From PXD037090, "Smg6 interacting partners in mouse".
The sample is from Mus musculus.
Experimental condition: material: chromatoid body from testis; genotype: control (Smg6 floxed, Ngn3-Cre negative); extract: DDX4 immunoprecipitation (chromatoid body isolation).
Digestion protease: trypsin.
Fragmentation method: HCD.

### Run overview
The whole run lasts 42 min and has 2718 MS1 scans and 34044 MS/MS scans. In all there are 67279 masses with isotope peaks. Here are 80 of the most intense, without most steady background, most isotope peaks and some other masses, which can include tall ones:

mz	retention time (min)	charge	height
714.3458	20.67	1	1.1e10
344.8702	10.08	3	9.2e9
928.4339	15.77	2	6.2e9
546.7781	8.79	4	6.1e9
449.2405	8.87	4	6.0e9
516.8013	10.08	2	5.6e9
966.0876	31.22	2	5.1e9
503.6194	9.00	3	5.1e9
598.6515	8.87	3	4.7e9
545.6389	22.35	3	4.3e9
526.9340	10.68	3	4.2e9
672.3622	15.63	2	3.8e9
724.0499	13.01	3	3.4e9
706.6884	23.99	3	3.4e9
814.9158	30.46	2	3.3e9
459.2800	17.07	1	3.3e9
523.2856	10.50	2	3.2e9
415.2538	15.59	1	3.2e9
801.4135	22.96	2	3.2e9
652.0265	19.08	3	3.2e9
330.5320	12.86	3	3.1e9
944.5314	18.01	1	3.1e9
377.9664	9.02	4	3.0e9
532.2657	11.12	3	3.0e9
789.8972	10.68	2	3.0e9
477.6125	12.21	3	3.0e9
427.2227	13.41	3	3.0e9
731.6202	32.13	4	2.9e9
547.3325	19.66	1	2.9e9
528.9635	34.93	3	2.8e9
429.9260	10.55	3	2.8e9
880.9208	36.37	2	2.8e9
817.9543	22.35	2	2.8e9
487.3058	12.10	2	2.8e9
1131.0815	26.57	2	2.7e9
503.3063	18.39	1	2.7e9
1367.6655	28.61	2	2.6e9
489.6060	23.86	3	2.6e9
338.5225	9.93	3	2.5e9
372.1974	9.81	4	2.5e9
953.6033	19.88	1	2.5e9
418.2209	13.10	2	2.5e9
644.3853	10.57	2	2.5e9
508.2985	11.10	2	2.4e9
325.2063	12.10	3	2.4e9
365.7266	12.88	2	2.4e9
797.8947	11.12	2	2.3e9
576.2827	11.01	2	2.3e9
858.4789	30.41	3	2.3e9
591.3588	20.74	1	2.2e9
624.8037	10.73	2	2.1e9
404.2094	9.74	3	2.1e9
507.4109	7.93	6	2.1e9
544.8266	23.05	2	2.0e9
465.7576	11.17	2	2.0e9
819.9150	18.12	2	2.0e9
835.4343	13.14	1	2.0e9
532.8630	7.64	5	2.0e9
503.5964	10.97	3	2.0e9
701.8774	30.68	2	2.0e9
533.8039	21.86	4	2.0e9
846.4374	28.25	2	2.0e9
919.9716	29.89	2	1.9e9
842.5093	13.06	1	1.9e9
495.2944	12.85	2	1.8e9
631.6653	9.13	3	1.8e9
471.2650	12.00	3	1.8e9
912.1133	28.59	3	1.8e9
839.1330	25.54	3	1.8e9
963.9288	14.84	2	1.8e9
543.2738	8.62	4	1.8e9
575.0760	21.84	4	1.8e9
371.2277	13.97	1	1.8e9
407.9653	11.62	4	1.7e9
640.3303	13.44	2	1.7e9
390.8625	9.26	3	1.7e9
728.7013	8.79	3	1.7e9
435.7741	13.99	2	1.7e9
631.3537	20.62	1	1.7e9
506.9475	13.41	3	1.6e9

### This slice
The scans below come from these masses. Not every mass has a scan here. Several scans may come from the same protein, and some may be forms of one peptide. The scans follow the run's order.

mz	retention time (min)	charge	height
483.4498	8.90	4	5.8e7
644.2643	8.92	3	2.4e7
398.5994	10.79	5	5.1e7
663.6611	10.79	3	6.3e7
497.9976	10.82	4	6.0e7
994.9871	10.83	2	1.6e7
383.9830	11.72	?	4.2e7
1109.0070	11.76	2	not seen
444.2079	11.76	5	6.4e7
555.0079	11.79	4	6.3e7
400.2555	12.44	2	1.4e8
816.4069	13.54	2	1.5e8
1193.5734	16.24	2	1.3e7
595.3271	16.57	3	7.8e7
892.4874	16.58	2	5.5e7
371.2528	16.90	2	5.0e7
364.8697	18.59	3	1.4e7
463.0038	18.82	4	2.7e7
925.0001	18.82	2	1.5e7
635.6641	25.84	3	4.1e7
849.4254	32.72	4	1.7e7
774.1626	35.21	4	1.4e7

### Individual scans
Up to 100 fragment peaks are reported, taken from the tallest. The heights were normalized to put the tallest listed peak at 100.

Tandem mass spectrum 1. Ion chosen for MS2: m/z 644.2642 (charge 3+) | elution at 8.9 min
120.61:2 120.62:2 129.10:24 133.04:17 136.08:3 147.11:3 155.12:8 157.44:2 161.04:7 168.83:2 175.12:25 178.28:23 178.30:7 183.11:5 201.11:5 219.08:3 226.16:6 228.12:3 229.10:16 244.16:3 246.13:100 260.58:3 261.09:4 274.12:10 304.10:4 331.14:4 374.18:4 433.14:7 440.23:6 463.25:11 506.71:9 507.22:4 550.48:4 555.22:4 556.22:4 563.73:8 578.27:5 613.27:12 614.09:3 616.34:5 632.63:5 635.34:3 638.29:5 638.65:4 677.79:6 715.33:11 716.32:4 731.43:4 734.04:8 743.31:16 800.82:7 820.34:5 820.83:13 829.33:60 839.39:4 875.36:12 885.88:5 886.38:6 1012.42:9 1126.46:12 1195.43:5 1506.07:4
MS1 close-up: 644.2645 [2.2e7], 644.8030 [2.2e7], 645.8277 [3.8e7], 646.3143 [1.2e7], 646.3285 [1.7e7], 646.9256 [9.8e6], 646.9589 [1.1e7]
Proposed peptide: C(cam)LGDMEVNHC(cam)HDC(cam)KR
Estimated confidence: high
Source protein: FYVE and coiled-coil domain-containing protein 1 (Fyco1, Q8VDC1)
Peak identities: 246.13 (a_2) | 829.33 (y_13²⁺) | 175.12 (y_1) | 133.04 (a_1) | 743.31 (y_11²⁺) | 820.83 (y_13-NH3²⁺) | 875.36 (y_6) | 1126.46 (y_8) | 613.27 (y_9²⁺) | 463.25 (y_3) | 715.33 (y_5) | 274.12 (b_2) | 1012.42 (y_7) | 506.71 (y_7²⁺) | 563.73 (y_8²⁺) | 433.14 (GDME internal) | 800.82 (y_12²⁺) | 677.79 (y_10²⁺) | 886.38 (y_14²⁺ isotope) | 885.88 (y_14²⁺) | 578.27 (y_4) | 331.14 (b_3) | 555.22 (y_8-NH3²⁺) | 304.10 (GDM internal) | 261.09 (ME internal)

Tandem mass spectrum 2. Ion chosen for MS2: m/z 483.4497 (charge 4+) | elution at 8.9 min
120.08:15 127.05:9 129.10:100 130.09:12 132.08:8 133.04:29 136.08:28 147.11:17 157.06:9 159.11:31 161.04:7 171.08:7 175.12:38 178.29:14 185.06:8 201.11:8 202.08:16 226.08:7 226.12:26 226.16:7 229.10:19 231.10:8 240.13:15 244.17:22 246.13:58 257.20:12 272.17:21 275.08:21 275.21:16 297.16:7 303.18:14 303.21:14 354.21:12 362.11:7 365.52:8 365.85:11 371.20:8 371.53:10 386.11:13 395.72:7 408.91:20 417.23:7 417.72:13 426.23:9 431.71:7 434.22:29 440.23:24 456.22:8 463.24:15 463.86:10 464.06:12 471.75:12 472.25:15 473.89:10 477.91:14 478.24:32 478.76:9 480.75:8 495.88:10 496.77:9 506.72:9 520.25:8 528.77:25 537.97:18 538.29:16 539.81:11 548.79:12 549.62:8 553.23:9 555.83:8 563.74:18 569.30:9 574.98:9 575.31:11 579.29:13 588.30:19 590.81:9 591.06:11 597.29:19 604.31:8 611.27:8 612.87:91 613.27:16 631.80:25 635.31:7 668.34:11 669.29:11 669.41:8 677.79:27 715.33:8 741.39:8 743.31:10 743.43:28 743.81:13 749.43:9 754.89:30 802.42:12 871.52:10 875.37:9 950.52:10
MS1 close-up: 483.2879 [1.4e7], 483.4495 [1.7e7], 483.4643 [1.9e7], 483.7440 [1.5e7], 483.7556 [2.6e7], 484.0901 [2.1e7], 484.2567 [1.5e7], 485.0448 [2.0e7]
Same neutral mass as scan 1, in a different charge state and at about the same time. Recurring here: scan 1's y_3, y_5, y_6, y_7²⁺, y_8²⁺, y_9²⁺, y_10²⁺ and y_11²⁺.
Proposed peptide: C(cam)LGDMEVNHC(cam)HDC(cam)KR
Estimated confidence: high
Source protein: FYVE and coiled-coil domain-containing protein 1 (Fyco1, Q8VDC1)
Peak identities: 246.13 (a_2) | 175.12 (y_1) | 133.04 (a_1) | 677.79 (y_10²⁺) | 563.74 (y_8²⁺) | 613.27 (y_9²⁺) | 463.24 (y_3) | 303.21 (y_2) | 743.81 (y_11²⁺ isotope) | 495.88 (y_11³⁺) | 743.31 (y_11²⁺) | 553.23 (y_13³⁺) | 506.72 (y_7²⁺) | 875.37 (y_6) | 715.33 (y_5)

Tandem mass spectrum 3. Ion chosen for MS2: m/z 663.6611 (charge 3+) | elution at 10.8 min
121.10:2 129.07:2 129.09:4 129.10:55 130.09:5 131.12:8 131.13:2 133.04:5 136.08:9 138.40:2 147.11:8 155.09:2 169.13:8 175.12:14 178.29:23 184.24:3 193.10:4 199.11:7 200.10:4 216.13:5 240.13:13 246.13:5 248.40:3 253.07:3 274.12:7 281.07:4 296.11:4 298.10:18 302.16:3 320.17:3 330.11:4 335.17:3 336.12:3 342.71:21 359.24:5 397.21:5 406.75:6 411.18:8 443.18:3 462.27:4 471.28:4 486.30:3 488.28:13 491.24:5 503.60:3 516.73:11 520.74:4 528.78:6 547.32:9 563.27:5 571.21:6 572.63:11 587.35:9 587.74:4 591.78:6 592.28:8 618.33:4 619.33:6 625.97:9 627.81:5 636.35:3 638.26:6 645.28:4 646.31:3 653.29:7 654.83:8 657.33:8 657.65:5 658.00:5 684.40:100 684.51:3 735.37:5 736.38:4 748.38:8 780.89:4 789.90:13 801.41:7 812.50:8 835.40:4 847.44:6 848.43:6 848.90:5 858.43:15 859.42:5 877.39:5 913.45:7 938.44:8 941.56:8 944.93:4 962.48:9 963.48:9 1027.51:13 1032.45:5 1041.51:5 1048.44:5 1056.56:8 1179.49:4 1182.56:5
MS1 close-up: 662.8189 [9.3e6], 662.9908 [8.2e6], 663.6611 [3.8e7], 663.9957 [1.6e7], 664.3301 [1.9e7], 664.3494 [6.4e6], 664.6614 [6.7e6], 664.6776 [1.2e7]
Proposed peptide: IC(cam)HC(cam)FSKDEKPVEAIR
Estimated confidence: high
Source protein: DnaJ homolog subfamily C member 3 (Dnajc3, Q91YW3)
Peak identities: 684.40 (y_6) | 342.71 (y_6²⁺) | 858.43 (y_14²⁺) | 175.12 (y_1) | 789.90 (y_13²⁺) | 488.28 (y_4) | 572.63 (y_14³⁺) | 587.35 (y_5) | 625.97 (y_15³⁺) | 941.56 (y_8) | 938.44 (y_15²⁺) | 812.50 (y_7) | 1056.56 (y_9) | 411.18 (b_3) | 274.12 (b_2) | 653.29 (b_10²⁺) | 406.75 (y_7²⁺) | 528.78 (y_9²⁺) | 571.21 (b_4) | 359.24 (y_3) | 246.13 (a_2) | 133.04 (imm C(cam)) | 1048.44 (b_8) | 657.65 (prec-H2O³⁺) | 397.21 (PVEA internal) | 658.00 (prec-NH3³⁺) | 780.89 (y_13-H2O²⁺) | 471.28 (y_8²⁺) | 462.27 (y_8-H2O²⁺) | 636.35 (y_11²⁺)

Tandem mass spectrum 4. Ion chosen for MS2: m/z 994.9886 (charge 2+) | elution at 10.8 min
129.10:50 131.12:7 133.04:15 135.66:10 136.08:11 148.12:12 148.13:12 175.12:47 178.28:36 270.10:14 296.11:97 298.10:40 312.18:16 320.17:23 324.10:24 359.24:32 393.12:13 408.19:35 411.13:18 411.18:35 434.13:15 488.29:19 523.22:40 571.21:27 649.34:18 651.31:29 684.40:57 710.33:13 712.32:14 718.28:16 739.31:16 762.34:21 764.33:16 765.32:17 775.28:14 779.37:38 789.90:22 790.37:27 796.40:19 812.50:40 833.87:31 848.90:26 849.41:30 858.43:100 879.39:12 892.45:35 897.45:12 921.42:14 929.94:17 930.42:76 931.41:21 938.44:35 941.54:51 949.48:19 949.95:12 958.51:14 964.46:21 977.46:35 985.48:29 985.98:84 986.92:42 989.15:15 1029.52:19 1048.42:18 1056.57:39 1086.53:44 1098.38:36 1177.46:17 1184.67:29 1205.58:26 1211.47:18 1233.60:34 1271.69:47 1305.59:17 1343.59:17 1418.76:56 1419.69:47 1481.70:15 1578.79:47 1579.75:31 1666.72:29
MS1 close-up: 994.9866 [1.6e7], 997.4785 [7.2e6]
Same neutral mass as scan 3, in a different charge state and at about the same time. Shared peaks include that scan's y_4, y_6, y_7, y_8, y_9, y_13²⁺, y_14²⁺ and y_15²⁺.
Proposed peptide: IC(cam)HC(cam)FSKDEKPVEAIR
Estimated confidence: high
Source protein: DnaJ homolog subfamily C member 3 (Dnajc3, Q91YW3)
Peak identities: 858.43 (y_14²⁺) | 985.98 (prec-H2O²⁺) | 684.40 (y_6) | 1418.76 (y_12) | 941.54 (y_8) | 175.12 (y_1) | 1578.79 (y_13) | 1271.69 (y_11) | 812.50 (y_7) | 1056.57 (y_9) | 411.18 (b_3) | 938.44 (y_15²⁺) | 359.24 (y_3) | 1184.67 (y_10) | 571.21 (b_4) | 789.90 (y_13²⁺) | 488.29 (y_4) | 1048.42 (b_8) | 1177.46 (b_9) | 1305.59 (b_10) | 929.94 (y_15-NH3²⁺) | 718.28 (b_5) | 133.04 (imm C(cam))
Likely interfering peptide: C(cam)YSC(cam)GEFGHIQKDC(cam)TK/2 at m/z 995.42, with 324.10 (b_2) | 408.19 (y_3) | 523.22 (y_4) | 651.31 (y_5) | 779.37 (y_6) | 892.45 (y_7) | 1029.52 (y_8) | 1098.38 (b_9) | 1233.60 (y_10)

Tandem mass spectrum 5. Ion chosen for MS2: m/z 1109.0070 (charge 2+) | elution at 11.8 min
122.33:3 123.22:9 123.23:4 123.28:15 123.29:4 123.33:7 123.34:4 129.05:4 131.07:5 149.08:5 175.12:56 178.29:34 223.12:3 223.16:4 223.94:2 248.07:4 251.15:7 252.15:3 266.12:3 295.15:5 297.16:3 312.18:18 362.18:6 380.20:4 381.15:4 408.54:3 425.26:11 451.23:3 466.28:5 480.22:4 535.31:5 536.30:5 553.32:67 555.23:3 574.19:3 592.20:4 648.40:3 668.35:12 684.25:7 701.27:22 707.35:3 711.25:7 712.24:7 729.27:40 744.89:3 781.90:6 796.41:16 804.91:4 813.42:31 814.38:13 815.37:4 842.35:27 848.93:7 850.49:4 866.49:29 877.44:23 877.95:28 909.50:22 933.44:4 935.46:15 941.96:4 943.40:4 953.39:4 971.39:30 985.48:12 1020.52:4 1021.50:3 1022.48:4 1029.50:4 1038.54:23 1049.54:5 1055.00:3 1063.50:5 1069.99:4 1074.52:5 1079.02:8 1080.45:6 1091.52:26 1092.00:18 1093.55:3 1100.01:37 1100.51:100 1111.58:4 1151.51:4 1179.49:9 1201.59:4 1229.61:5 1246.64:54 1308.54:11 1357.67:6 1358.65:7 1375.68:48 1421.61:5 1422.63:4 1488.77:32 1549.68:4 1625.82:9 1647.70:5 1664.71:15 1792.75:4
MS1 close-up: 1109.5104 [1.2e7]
Proposed peptide: C(cam)SSEGAHLEHAELQDQLHR
Estimated confidence: high
Source protein: FYVE and coiled-coil domain-containing protein 1 (Fyco1, Q8VDC1)
Peak identities: 1100.51 (prec-NH3²⁺) | 553.32 (y_4) | 175.12 (y_1) | 1246.64 (y_10) | 1375.68 (y_11) | 729.27 (b_7) | 1100.01 (prec-H2O²⁺) | 1488.77 (y_12) | 813.42 (y_13²⁺) | 971.39 (b_9) | 877.95 (y_15²⁺ isotope) | 842.35 (b_8) | 1038.54 (y_8) | 877.44 (y_15²⁺) | 701.27 (a_7) | 909.50 (y_7) | 312.18 (y_2) | 796.41 (y_6) | 1664.71 (b_15) | 985.48 (y_17²⁺) | 668.35 (y_5) | 425.26 (y_3) | 1308.54 (b_12) | 1179.49 (b_11) | 1625.82 (y_13) | 251.15 (HL internal) | 711.25 (b_7-H2O) | 848.93 (y_14²⁺) | 1358.65 (y_11-NH3) | 1357.67 (y_11-H2O) | 362.18 (HLE-H2O internal) | 535.31 (y_4-H2O) | 536.30 (y_4-NH3) | 1421.61 (b_13) | 295.15 (y_2-NH3) | 1229.61 (y_10-NH3) | 804.91 (y_13-NH3²⁺) | 943.40 (a_9) | 223.16 (HL-CO internal) | 941.96 (y_16²⁺) | 1792.75 (b_16) | 592.20 (b_6) | 1020.52 (y_8-H2O) | 248.07 (b_2) | 953.39 (b_9-H2O) | 1549.68 (b_14) | 380.20 (HLE internal) | 266.12 (GAH internal) | 744.89 (y_12²⁺) | 451.23 (AHLE internal)

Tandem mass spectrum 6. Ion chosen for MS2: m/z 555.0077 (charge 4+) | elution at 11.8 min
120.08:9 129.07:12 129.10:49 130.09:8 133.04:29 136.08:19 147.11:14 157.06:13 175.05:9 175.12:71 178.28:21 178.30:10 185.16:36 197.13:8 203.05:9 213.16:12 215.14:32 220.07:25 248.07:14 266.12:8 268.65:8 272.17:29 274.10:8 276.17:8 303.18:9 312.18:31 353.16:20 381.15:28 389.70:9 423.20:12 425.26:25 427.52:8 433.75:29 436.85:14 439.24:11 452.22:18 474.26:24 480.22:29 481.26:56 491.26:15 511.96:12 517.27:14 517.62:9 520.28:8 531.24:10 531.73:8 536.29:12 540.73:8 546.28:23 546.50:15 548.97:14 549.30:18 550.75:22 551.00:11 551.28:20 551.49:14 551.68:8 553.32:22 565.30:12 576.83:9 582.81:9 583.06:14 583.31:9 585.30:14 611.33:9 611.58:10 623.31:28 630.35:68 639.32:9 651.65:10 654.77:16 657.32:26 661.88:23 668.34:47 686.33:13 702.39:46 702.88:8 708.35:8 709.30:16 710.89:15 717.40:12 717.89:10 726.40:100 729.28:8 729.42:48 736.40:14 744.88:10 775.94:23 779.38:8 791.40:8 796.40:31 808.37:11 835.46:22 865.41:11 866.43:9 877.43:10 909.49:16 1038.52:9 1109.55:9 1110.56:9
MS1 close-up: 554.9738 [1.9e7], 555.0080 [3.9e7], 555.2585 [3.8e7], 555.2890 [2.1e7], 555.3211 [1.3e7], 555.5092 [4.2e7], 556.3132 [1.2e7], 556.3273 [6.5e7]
Same neutral mass as scan 5, in a different charge state and at about the same time. The peaks in common include scan 5's y_3, y_4, y_5, y_6, y_7, y_8, y_12²⁺ and y_15²⁺.
Proposed peptide: C(cam)SSEGAHLEHAELQDQLHR
Estimated confidence: high
Source protein: FYVE and coiled-coil domain-containing protein 1 (Fyco1, Q8VDC1)
Peak identities: 175.12 (y_1) | 668.34 (y_5) | 796.40 (y_6) | 312.18 (y_2) | 133.04 (a_1) | 657.32 (y_17³⁺) | 220.07 (a_2) | 425.26 (y_3) | 546.28 (y_9-H2O²⁺) | 550.75 (prec-NH3⁴⁺) | 553.32 (y_4) | 654.77 (b_12²⁺) | 909.49 (y_7) | 436.85 (b_12³⁺) | 585.30 (y_15³⁺) | 248.07 (b_2) | 686.33 (y_18³⁺) | 536.29 (y_4-NH3) | 551.00 (prec-NH3⁴⁺ isotope) | 877.43 (y_15²⁺) | 744.88 (y_12²⁺) | 1038.52 (y_8) | 389.70 (y_6-H2O²⁺) | 779.38 (y_6-NH3) | 268.65 (y_4-NH3²⁺) | 266.12 (GAH internal) | 274.10 (SEG internal)

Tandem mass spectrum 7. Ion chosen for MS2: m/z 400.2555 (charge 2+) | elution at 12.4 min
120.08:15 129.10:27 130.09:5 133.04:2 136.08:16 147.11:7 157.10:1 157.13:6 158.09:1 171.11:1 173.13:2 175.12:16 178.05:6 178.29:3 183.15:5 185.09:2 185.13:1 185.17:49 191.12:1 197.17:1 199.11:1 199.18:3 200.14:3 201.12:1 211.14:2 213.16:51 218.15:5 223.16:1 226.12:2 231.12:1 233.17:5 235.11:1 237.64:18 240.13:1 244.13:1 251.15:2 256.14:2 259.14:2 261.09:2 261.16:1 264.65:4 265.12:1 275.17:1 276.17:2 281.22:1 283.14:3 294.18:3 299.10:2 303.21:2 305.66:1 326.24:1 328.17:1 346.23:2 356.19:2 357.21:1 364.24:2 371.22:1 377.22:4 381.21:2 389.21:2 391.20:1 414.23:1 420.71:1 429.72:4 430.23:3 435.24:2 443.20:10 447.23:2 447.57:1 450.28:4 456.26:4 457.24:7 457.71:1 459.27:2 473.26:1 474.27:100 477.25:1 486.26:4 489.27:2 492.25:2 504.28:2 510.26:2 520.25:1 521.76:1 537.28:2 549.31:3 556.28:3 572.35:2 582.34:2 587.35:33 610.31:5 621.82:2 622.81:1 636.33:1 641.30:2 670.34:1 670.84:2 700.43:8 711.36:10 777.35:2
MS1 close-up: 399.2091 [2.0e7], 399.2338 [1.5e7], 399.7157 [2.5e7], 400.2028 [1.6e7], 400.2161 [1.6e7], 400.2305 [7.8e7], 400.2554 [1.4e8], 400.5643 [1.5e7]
Proposed peptide: VLIPTTR
Estimated confidence: high
Source protein: FYVE and coiled-coil domain-containing protein 1 (Fyco1, Q8VDC1)
Peak identities: 474.27 (y_4) | 213.16 (b_2) | 185.17 (a_2) | 587.35 (y_5) | 237.64 (y_4²⁺) | 175.12 (y_1) | 700.43 (y_6) | 457.24 (y_4-NH3) | 183.15 (IP-CO internal) | 456.26 (y_4-H2O) | 377.22 (y_3) | 294.18 (y_5²⁺) | 211.14 (IP internal) | 276.17 (y_2) | 259.14 (y_2-NH3) | 199.11 (PT internal) | 158.09 (y_1-NH3) | 171.11 (PT-CO internal) | 326.24 (b_3)

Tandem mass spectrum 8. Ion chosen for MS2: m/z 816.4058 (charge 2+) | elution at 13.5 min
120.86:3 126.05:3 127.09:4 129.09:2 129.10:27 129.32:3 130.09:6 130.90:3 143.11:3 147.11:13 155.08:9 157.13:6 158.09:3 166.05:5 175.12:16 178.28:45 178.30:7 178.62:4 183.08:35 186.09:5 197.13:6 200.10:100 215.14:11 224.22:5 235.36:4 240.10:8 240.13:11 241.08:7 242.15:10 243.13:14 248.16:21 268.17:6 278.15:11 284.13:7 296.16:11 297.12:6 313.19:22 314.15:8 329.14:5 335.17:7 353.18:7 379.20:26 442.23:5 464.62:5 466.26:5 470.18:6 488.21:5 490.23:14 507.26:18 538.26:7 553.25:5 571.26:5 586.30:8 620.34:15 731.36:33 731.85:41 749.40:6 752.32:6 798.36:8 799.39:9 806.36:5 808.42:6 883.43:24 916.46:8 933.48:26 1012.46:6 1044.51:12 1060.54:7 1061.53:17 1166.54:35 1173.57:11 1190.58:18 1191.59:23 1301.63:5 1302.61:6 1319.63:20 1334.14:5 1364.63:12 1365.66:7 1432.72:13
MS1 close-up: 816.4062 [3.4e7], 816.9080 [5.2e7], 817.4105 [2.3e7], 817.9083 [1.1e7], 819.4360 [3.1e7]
Proposed peptide: AQLEEQGQQLQMTK
Estimated confidence: high
Source protein: FYVE and coiled-coil domain-containing protein 1 (Fyco1, Q8VDC1)
Peak identities: 200.10 (b_2) | 183.08 (b_2-NH3) | 129.10 (y_1-H2O) | 933.48 (y_8) | 379.20 (y_3) | 1191.59 (y_10 isotope) | 313.19 (b_3) | 248.16 (y_2) | 1319.63 (y_11) | 1190.58 (y_10) | 507.26 (y_4) | 1061.53 (y_9) | 620.34 (y_5) | 243.13 (LE internal) | 490.23 (y_4-NH3) | 1432.72 (y_12) | 147.11 (y_1) | 1044.51 (y_9-NH3) | 215.14 (LE-CO internal) | 1173.57 (y_10-NH3) | 296.16 (b_3-NH3) | 242.15 (QL internal) | 314.15 (QGQ internal) | 916.46 (y_8-NH3) | 1302.61 (y_11-NH3) | 130.09 (y_1-NH3) | 1012.46 (b_9) | 571.26 (b_5) | 442.23 (b_4) | 186.09 (QG internal) | 158.09 (QG-CO internal)

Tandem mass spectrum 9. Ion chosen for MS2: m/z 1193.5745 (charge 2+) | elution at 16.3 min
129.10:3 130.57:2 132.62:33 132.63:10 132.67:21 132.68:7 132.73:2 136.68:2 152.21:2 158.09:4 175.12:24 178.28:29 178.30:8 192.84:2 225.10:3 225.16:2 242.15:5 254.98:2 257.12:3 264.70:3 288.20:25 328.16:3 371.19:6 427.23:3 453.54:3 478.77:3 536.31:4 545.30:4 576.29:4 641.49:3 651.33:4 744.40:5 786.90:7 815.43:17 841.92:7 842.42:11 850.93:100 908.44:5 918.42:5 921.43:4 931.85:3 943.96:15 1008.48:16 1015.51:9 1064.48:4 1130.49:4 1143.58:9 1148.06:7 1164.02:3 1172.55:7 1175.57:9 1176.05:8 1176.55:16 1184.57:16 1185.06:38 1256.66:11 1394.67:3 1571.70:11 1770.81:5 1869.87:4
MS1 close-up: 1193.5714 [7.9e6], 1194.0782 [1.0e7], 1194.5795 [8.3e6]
Proposed peptide: LQEEADQC(cam)RLQAEAQAQELR
Estimated confidence: high
Source protein: FYVE and coiled-coil domain-containing protein 1 (Fyco1, Q8VDC1)
Peak identities: 850.93 (y_14²⁺) | 1185.06 (prec-NH3²⁺) | 288.20 (y_2) | 175.12 (y_1) | 815.43 (y_7) | 1008.48 (y_17²⁺) | 1184.57 (prec-H2O²⁺) | 943.96 (y_16²⁺) | 1256.66 (y_11) | 1571.70 (b_13) | 842.42 (y_14-NH3²⁺) | 1143.58 (y_10) | 1015.51 (y_9) | 841.92 (y_14-H2O²⁺) | 786.90 (y_13²⁺) | 371.19 (b_3) | 1770.81 (b_15) | 744.40 (y_6) | 908.44 (y_15²⁺) | 242.15 (b_2) | 921.43 (b_16²⁺) | 158.09 (y_1-NH3) | 545.30 (y_4) | 1130.49 (b_9) | 1869.87 (y_16-NH3) | 1064.48 (y_18-NH3²⁺) | 328.16 (QAQ internal)

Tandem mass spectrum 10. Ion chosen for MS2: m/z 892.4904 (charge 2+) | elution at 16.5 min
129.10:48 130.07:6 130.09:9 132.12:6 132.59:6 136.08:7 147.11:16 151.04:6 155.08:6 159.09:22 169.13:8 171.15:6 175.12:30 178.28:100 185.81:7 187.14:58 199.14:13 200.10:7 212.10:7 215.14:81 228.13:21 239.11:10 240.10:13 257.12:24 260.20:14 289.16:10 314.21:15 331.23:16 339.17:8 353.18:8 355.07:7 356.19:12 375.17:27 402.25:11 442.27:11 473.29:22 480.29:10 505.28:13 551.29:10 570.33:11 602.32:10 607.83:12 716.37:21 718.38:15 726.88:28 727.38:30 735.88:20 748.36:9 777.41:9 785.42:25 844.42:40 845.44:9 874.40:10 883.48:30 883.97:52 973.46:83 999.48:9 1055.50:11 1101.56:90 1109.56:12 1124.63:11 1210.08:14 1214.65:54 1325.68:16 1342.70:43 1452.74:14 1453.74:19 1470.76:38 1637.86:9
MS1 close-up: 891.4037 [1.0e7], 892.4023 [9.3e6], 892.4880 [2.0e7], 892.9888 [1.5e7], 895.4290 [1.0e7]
Proposed peptide: TLVQQLKEQNEALNR
Estimated confidence: high
Source protein: FYVE and coiled-coil domain-containing protein 1 (Fyco1, Q8VDC1)
Peak identities: 1101.56 (y_9) | 973.46 (y_8) | 215.14 (b_2) | 187.14 (a_2) | 1214.65 (y_10) | 883.97 (prec-NH3²⁺) | 1342.70 (y_11) | 844.42 (y_7) | 1470.76 (y_12) | 175.12 (y_1) | 727.38 (y_12-NH3²⁺) | 883.48 (prec-H2O²⁺) | 726.88 (y_12-H2O²⁺) | 785.42 (y_13²⁺) | 257.12 (QQ internal) | 473.29 (y_4) | 716.37 (y_6) | 228.13 (VQ internal) | 735.88 (y_12²⁺) | 1453.74 (y_12-NH3) | 1325.68 (y_11-NH3) | 314.21 (b_3) | 1452.74 (y_12-H2O) | 607.83 (y_10²⁺) | 356.19 (VQQ internal) | 402.25 (y_3) | 570.33 (b_5) | 442.27 (b_4) | 602.32 (y_5) | 289.16 (y_2) | 551.29 (y_9²⁺)

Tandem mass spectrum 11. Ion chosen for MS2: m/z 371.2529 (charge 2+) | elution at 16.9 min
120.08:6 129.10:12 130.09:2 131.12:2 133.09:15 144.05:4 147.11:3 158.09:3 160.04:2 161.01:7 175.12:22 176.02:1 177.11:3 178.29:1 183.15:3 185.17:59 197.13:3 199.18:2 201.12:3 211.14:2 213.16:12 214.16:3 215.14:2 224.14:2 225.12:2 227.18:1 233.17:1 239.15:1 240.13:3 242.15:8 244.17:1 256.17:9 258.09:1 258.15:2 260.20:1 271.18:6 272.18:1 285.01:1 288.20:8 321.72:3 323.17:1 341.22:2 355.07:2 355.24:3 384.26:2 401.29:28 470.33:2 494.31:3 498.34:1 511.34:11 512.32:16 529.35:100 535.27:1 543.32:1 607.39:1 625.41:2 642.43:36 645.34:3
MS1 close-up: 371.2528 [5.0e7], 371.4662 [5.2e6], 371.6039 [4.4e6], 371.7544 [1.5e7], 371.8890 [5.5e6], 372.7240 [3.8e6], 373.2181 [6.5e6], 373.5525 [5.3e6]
Proposed peptide: VLAGLIR
Estimated confidence: medium
Source protein: Rotatin (Rttn, Q8R4Y8), if the peptide is right
Peak identities: 529.35 (y_5) | 185.17 (a_2) | 642.43 (y_6) | 401.29 (y_3) | 175.12 (y_1) | 512.32 (y_5-NH3) | 213.16 (b_2) | 242.15 (LAG internal) | 288.20 (y_2) | 271.18 (y_2-NH3) | 355.24 (LAGL internal) | 158.09 (y_1-NH3) | 321.72 (y_6²⁺) | 341.22 (b_4) | 625.41 (y_6-NH3) | 384.26 (y_3-NH3) | 199.18 (LI-CO internal) | 227.18 (LI internal)

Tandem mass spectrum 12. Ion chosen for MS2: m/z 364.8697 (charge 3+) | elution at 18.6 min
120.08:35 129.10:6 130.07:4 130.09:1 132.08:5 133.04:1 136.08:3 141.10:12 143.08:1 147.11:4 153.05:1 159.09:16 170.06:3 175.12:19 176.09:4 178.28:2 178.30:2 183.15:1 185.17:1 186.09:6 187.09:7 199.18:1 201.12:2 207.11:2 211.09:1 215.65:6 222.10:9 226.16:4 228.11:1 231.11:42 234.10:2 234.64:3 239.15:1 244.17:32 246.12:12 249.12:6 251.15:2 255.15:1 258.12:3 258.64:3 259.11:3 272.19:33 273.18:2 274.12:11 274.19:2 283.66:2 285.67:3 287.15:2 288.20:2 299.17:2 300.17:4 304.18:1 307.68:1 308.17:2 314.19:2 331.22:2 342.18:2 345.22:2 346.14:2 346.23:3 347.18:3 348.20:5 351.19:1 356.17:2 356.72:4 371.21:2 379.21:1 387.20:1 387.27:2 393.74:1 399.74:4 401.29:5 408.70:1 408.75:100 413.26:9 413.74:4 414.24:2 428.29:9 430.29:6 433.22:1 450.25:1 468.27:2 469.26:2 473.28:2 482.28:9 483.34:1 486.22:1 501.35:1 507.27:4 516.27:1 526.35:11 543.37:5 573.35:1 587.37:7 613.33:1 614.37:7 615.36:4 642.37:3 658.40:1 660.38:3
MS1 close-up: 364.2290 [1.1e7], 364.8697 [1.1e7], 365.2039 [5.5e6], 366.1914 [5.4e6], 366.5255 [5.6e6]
Proposed peptide: EFSWIVRR
Estimated confidence: high
Source protein: FYVE and coiled-coil domain-containing protein 1 (Fyco1, Q8VDC1)
Peak identities: 408.75 (y_6²⁺) | 120.08 (imm F) | 272.19 (y_4²⁺) | 175.12 (y_1) | 159.09 (imm W) | 246.12 (SW-CO internal) | 526.35 (y_4-NH3) | 274.12 (SW internal) | 482.28 (y_7²⁺) | 413.26 (y_3-NH3) | 249.12 (a_2) | 215.65 (y_3²⁺) | 430.29 (y_3) | 543.37 (y_4) | 300.17 (WI internal) | 399.74 (y_6-H2O²⁺) | 356.72 (y_5-NH3²⁺) | 259.11 (b_2-H2O) | 473.28 (y_7-H2O²⁺) | 314.19 (y_2-NH3) | 346.14 (b_3-H2O) | 387.20 (SWI internal)

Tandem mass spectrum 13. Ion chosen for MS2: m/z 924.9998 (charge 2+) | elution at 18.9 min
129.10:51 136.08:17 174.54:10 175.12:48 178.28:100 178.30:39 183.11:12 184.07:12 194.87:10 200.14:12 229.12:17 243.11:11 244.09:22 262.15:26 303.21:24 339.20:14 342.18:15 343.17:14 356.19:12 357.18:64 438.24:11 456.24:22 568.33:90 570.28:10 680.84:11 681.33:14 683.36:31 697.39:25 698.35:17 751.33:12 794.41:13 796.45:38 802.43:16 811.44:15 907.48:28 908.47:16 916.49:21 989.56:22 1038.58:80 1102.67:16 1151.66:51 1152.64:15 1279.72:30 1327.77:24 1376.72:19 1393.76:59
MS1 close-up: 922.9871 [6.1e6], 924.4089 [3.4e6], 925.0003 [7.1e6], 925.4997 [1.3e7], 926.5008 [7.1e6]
Proposed peptide: IDQVNQLLELDHQKR
Estimated confidence: high
Source protein: COP9 signalosome complex subunit 2 (Cops2, P61202)
Peak identities: 568.33 (y_4) | 1038.58 (y_8) | 357.18 (b_3) | 1393.76 (y_11) | 1151.66 (y_9) | 175.12 (y_1) | 796.45 (y_6) | 683.36 (y_5) | 1279.72 (y_10) | 907.48 (b_8-NH3) | 697.39 (y_11²⁺) | 303.21 (y_2) | 244.09 (DQ internal) | 456.24 (b_4) | 916.49 (prec-NH3²⁺) | 1376.72 (y_11-NH3) | 229.12 (b_2) | 698.35 (b_6) | 908.47 (y_7-NH3) | 802.43 (y_13-NH3²⁺) | 342.18 (QVN internal) | 811.44 (b_7) | 681.33 (b_6-NH3) | 794.41 (b_7-NH3) | 356.19 (NQL internal) | 438.24 (b_4-H2O) | 243.11 (NQ internal) | 570.28 (b_5)

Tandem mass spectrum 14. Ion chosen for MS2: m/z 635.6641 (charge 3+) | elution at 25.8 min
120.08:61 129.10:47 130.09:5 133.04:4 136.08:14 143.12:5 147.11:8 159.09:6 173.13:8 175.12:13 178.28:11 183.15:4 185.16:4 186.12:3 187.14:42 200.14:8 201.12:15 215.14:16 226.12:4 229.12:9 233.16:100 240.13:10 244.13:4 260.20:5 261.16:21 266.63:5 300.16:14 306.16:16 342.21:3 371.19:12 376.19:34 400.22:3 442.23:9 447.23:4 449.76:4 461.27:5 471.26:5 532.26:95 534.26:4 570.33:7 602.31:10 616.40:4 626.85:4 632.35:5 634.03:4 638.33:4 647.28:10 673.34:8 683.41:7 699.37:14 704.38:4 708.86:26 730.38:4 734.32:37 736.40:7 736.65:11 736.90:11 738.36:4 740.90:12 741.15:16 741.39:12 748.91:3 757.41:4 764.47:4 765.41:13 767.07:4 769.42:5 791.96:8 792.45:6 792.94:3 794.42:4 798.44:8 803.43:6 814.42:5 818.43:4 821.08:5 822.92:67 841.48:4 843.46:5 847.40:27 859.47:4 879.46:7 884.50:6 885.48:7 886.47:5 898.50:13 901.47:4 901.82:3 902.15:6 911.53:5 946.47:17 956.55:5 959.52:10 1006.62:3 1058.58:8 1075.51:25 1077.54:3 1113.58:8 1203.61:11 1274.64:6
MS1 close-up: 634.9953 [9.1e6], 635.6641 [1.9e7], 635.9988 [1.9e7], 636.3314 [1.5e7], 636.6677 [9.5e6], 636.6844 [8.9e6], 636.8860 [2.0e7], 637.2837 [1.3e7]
Proposed peptide: FIDIAAAKEVLSDPEMR
Estimated confidence: high
Source protein: DnaJ homolog subfamily C member 3 (Dnajc3, Q91YW3)
Peak identities: 233.16 (a_2) | 532.26 (y_4) | 822.92 (y_15²⁺) | 120.08 (imm F) | 734.32 (y_6) | 376.19 (b_3) | 847.40 (y_7) | 708.86 (y_13²⁺) | 1075.51 (y_9) | 261.16 (b_2) | 946.47 (y_8) | 306.16 (y_2) | 201.12 (LS internal) | 300.16 (DIA internal) | 175.12 (y_1) | 765.41 (y_14²⁺) | 371.19 (DIAA internal) | 1203.61 (y_10) | 602.31 (y_10²⁺) | 647.28 (y_5) | 959.52 (b_9) | 229.12 (ID internal) | 173.13 (LS-CO internal) | 1058.58 (b_10) | 200.14 (AK internal) | 673.34 (y_12²⁺) | 879.46 (y_16²⁺) | 1274.64 (y_11) | 266.63 (y_4²⁺) | 471.26 (b_4-H2O) | 400.22 (AAKE internal)

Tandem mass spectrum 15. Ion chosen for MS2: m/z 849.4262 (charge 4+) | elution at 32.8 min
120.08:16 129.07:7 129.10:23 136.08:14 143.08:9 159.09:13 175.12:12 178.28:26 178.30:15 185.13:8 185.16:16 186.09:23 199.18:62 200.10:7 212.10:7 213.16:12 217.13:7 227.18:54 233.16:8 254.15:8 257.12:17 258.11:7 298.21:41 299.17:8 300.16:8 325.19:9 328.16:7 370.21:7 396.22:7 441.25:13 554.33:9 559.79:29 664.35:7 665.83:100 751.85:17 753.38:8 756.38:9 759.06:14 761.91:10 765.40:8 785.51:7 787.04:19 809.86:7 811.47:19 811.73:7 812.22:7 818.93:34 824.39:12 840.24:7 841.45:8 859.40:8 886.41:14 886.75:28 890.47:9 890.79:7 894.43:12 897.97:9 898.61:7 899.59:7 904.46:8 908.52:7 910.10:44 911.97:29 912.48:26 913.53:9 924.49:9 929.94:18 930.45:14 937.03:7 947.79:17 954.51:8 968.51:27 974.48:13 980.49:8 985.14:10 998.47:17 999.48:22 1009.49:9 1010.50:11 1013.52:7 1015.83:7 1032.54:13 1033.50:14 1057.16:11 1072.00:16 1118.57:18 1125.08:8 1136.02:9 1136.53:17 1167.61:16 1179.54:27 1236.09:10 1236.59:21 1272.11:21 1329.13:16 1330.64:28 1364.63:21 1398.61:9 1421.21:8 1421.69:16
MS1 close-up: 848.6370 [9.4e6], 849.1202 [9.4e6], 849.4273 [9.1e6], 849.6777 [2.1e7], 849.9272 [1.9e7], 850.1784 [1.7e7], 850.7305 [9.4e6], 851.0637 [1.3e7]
Proposed peptide: LLAAGQLADALSQFHAAVDGDPDNYIAYYRR
Estimated confidence: high
Source protein: DnaJ homolog subfamily C member 3 (Dnajc3, Q91YW3)
Peak identities: 665.83 (y_10²⁺) | 199.18 (a_2) | 227.18 (b_2) | 910.10 (y_24³⁺) | 298.21 (b_3) | 559.79 (y_8²⁺) | 1330.64 (y_10) | 886.75 (y_23³⁺ isotope) | 1179.54 (y_20²⁺) | 186.09 (GQ internal) | 1364.63 (y_24²⁺) | 1236.59 (y_21²⁺ isotope) | 1118.57 (y_8) | 929.94 (y_16²⁺) | 947.79 (y_25³⁺) | 751.85 (y_12²⁺) | 998.47 (y_17²⁺) | 257.12 (AGQ internal) | 1136.53 (y_19²⁺ isotope) | 1072.00 (y_18²⁺) | 120.08 (imm F) | 1329.13 (y_23²⁺) | 886.41 (y_23³⁺) | 136.08 (imm Y) | 175.12 (y_1) | 824.39 (y_21³⁺) | 894.43 (y_15²⁺) | 1236.09 (y_21²⁺) | 143.08 (AA internal) | 1009.49 (y_27³⁺) | 554.33 (b_6) | 1136.02 (y_19²⁺) | 1421.21 (y_25²⁺) | 185.13 (LA internal) | 300.16 (LAD internal) | 299.17 (GQL internal) | 200.10 (AAG internal) | 328.16 (AAGQ internal) | 370.21 (AGQL internal) | 258.11 (ADA internal) | 129.07 (AG internal)

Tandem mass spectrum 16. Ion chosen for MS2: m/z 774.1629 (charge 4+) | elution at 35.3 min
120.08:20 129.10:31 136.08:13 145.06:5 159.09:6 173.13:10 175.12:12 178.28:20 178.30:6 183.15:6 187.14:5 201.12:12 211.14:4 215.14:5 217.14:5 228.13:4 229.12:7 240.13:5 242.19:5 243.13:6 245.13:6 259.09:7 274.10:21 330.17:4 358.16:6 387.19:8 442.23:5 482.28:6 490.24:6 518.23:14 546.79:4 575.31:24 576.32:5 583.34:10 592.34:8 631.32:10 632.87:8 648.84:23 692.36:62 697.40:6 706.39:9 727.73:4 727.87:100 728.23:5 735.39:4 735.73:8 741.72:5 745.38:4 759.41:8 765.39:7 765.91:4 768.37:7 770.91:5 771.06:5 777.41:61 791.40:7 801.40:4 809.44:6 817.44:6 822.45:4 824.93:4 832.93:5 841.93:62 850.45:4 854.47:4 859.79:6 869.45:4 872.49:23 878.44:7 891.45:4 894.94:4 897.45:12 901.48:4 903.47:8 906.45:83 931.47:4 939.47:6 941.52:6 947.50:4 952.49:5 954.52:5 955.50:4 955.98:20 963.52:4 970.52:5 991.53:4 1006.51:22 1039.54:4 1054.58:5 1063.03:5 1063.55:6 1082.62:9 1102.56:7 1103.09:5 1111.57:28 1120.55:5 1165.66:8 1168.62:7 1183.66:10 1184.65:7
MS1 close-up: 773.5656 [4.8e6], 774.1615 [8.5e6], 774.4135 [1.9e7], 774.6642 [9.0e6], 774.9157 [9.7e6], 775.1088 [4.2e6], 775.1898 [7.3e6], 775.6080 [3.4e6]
Proposed peptide: SGELMIKLPLTVEEVASFGEGSRELFVR
Estimated confidence: high
Source protein: FYVE and coiled-coil domain-containing protein 1 (Fyco1, Q8VDC1)
Peak identities: 727.87 (y_13²⁺) | 906.45 (y_16²⁺) | 692.36 (y_12²⁺) | 841.93 (y_15²⁺) | 777.41 (y_14²⁺) | 1111.57 (y_20²⁺) | 575.31 (y_10²⁺) | 648.84 (y_11²⁺) | 872.49 (b_8) | 1006.51 (y_18²⁺) | 274.10 (b_3) | 120.08 (imm F) | 955.98 (y_17²⁺) | 518.23 (b_5) | 201.12 (TV internal) | 175.12 (y_1) | 897.45 (y_16-H2O²⁺) | 1183.66 (b_11) | 631.32 (b_6) | 583.34 (b_11-H2O²⁺) | 173.13 (TV-CO internal) | 1082.62 (b_10) | 706.39 (b_13²⁺) | 592.34 (b_11²⁺) | 632.87 (b_12-H2O²⁺) | 1165.66 (b_11-H2O) | 387.19 (b_4) | 759.41 (b_7) | 1102.56 (y_20-H2O²⁺) | 229.12 (VE internal) | 259.09 (EE internal) | 697.40 (b_13-H2O²⁺) | 482.28 (y_8²⁺) | 183.15 (LP-CO internal) | 243.13 (EL internal) | 358.16 (VEE internal) | 245.13 (LM internal) | 217.14 (LM-CO internal) | 1063.03 (y_19²⁺) | 770.91 (b_14²⁺) | 832.93 (y_15-H2O²⁺) | 242.19 (IK internal) | 187.14 (LT-CO internal) | 145.06 (b_2) | 215.14 (LT internal) | 211.14 (LP internal) | 963.52 (y_8) | 854.47 (b_8-H2O) | 546.79 (y_9²⁺) | 330.17 (TVE internal)

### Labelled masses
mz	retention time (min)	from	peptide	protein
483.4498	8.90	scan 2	C(cam)LGDMEVNHC(cam)HDC(cam)KR	Fyco1
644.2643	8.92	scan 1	C(cam)LGDMEVNHC(cam)HDC(cam)KR	Fyco1
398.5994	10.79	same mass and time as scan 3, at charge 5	IC(cam)HC(cam)FSKDEKPVEAIR	Dnajc3
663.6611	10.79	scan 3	IC(cam)HC(cam)FSKDEKPVEAIR	Dnajc3
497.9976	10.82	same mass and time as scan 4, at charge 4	IC(cam)HC(cam)FSKDEKPVEAIR	Dnajc3
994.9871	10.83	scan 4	IC(cam)HC(cam)FSKDEKPVEAIR	Dnajc3
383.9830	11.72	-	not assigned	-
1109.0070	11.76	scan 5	C(cam)SSEGAHLEHAELQDQLHR	Fyco1
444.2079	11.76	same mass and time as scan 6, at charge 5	C(cam)SSEGAHLEHAELQDQLHR	Fyco1
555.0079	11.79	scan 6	C(cam)SSEGAHLEHAELQDQLHR	Fyco1
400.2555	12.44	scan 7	VLIPTTR	Fyco1
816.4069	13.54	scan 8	AQLEEQGQQLQMTK	Fyco1
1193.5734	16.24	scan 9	LQEEADQC(cam)RLQAEAQAQELR	Fyco1
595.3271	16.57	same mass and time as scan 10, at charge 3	TLVQQLKEQNEALNR	Fyco1
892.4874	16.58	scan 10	TLVQQLKEQNEALNR	Fyco1
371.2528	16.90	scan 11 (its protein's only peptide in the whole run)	VLAGLIR (uncertain)	Rttn, if the peptide is right (rests on one peptide)
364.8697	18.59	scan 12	EFSWIVRR	Fyco1
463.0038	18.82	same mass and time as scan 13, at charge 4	IDQVNQLLELDHQKR	Cops2
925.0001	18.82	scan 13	IDQVNQLLELDHQKR	Cops2
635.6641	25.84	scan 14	FIDIAAAKEVLSDPEMR	Dnajc3
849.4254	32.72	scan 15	LLAAGQLADALSQFHAAVDGDPDNYIAYYRR	Dnajc3
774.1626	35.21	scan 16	SGELMIKLPLTVEEVASFGEGSRELFVR	Fyco1

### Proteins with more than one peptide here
- Scans 1, 2, 5, 6, 7, 8, 9, 10, 12 and 16: 8 peptides of FYVE and coiled-coil domain-containing protein 1 (Fyco1, Q8VDC1). These scans cover residues 676-695, 784-798, 841-859, 989-1002, 1129-1151, 1302-1329 and 1377-1383 of its 1437 residues.
- Scans 3, 4, 14 and 15: 3 peptides of DnaJ homolog subfamily C member 3 (Dnajc3, Q91YW3). These scans cover residues 47-77, 312-327 and 439-455 of its 504 residues.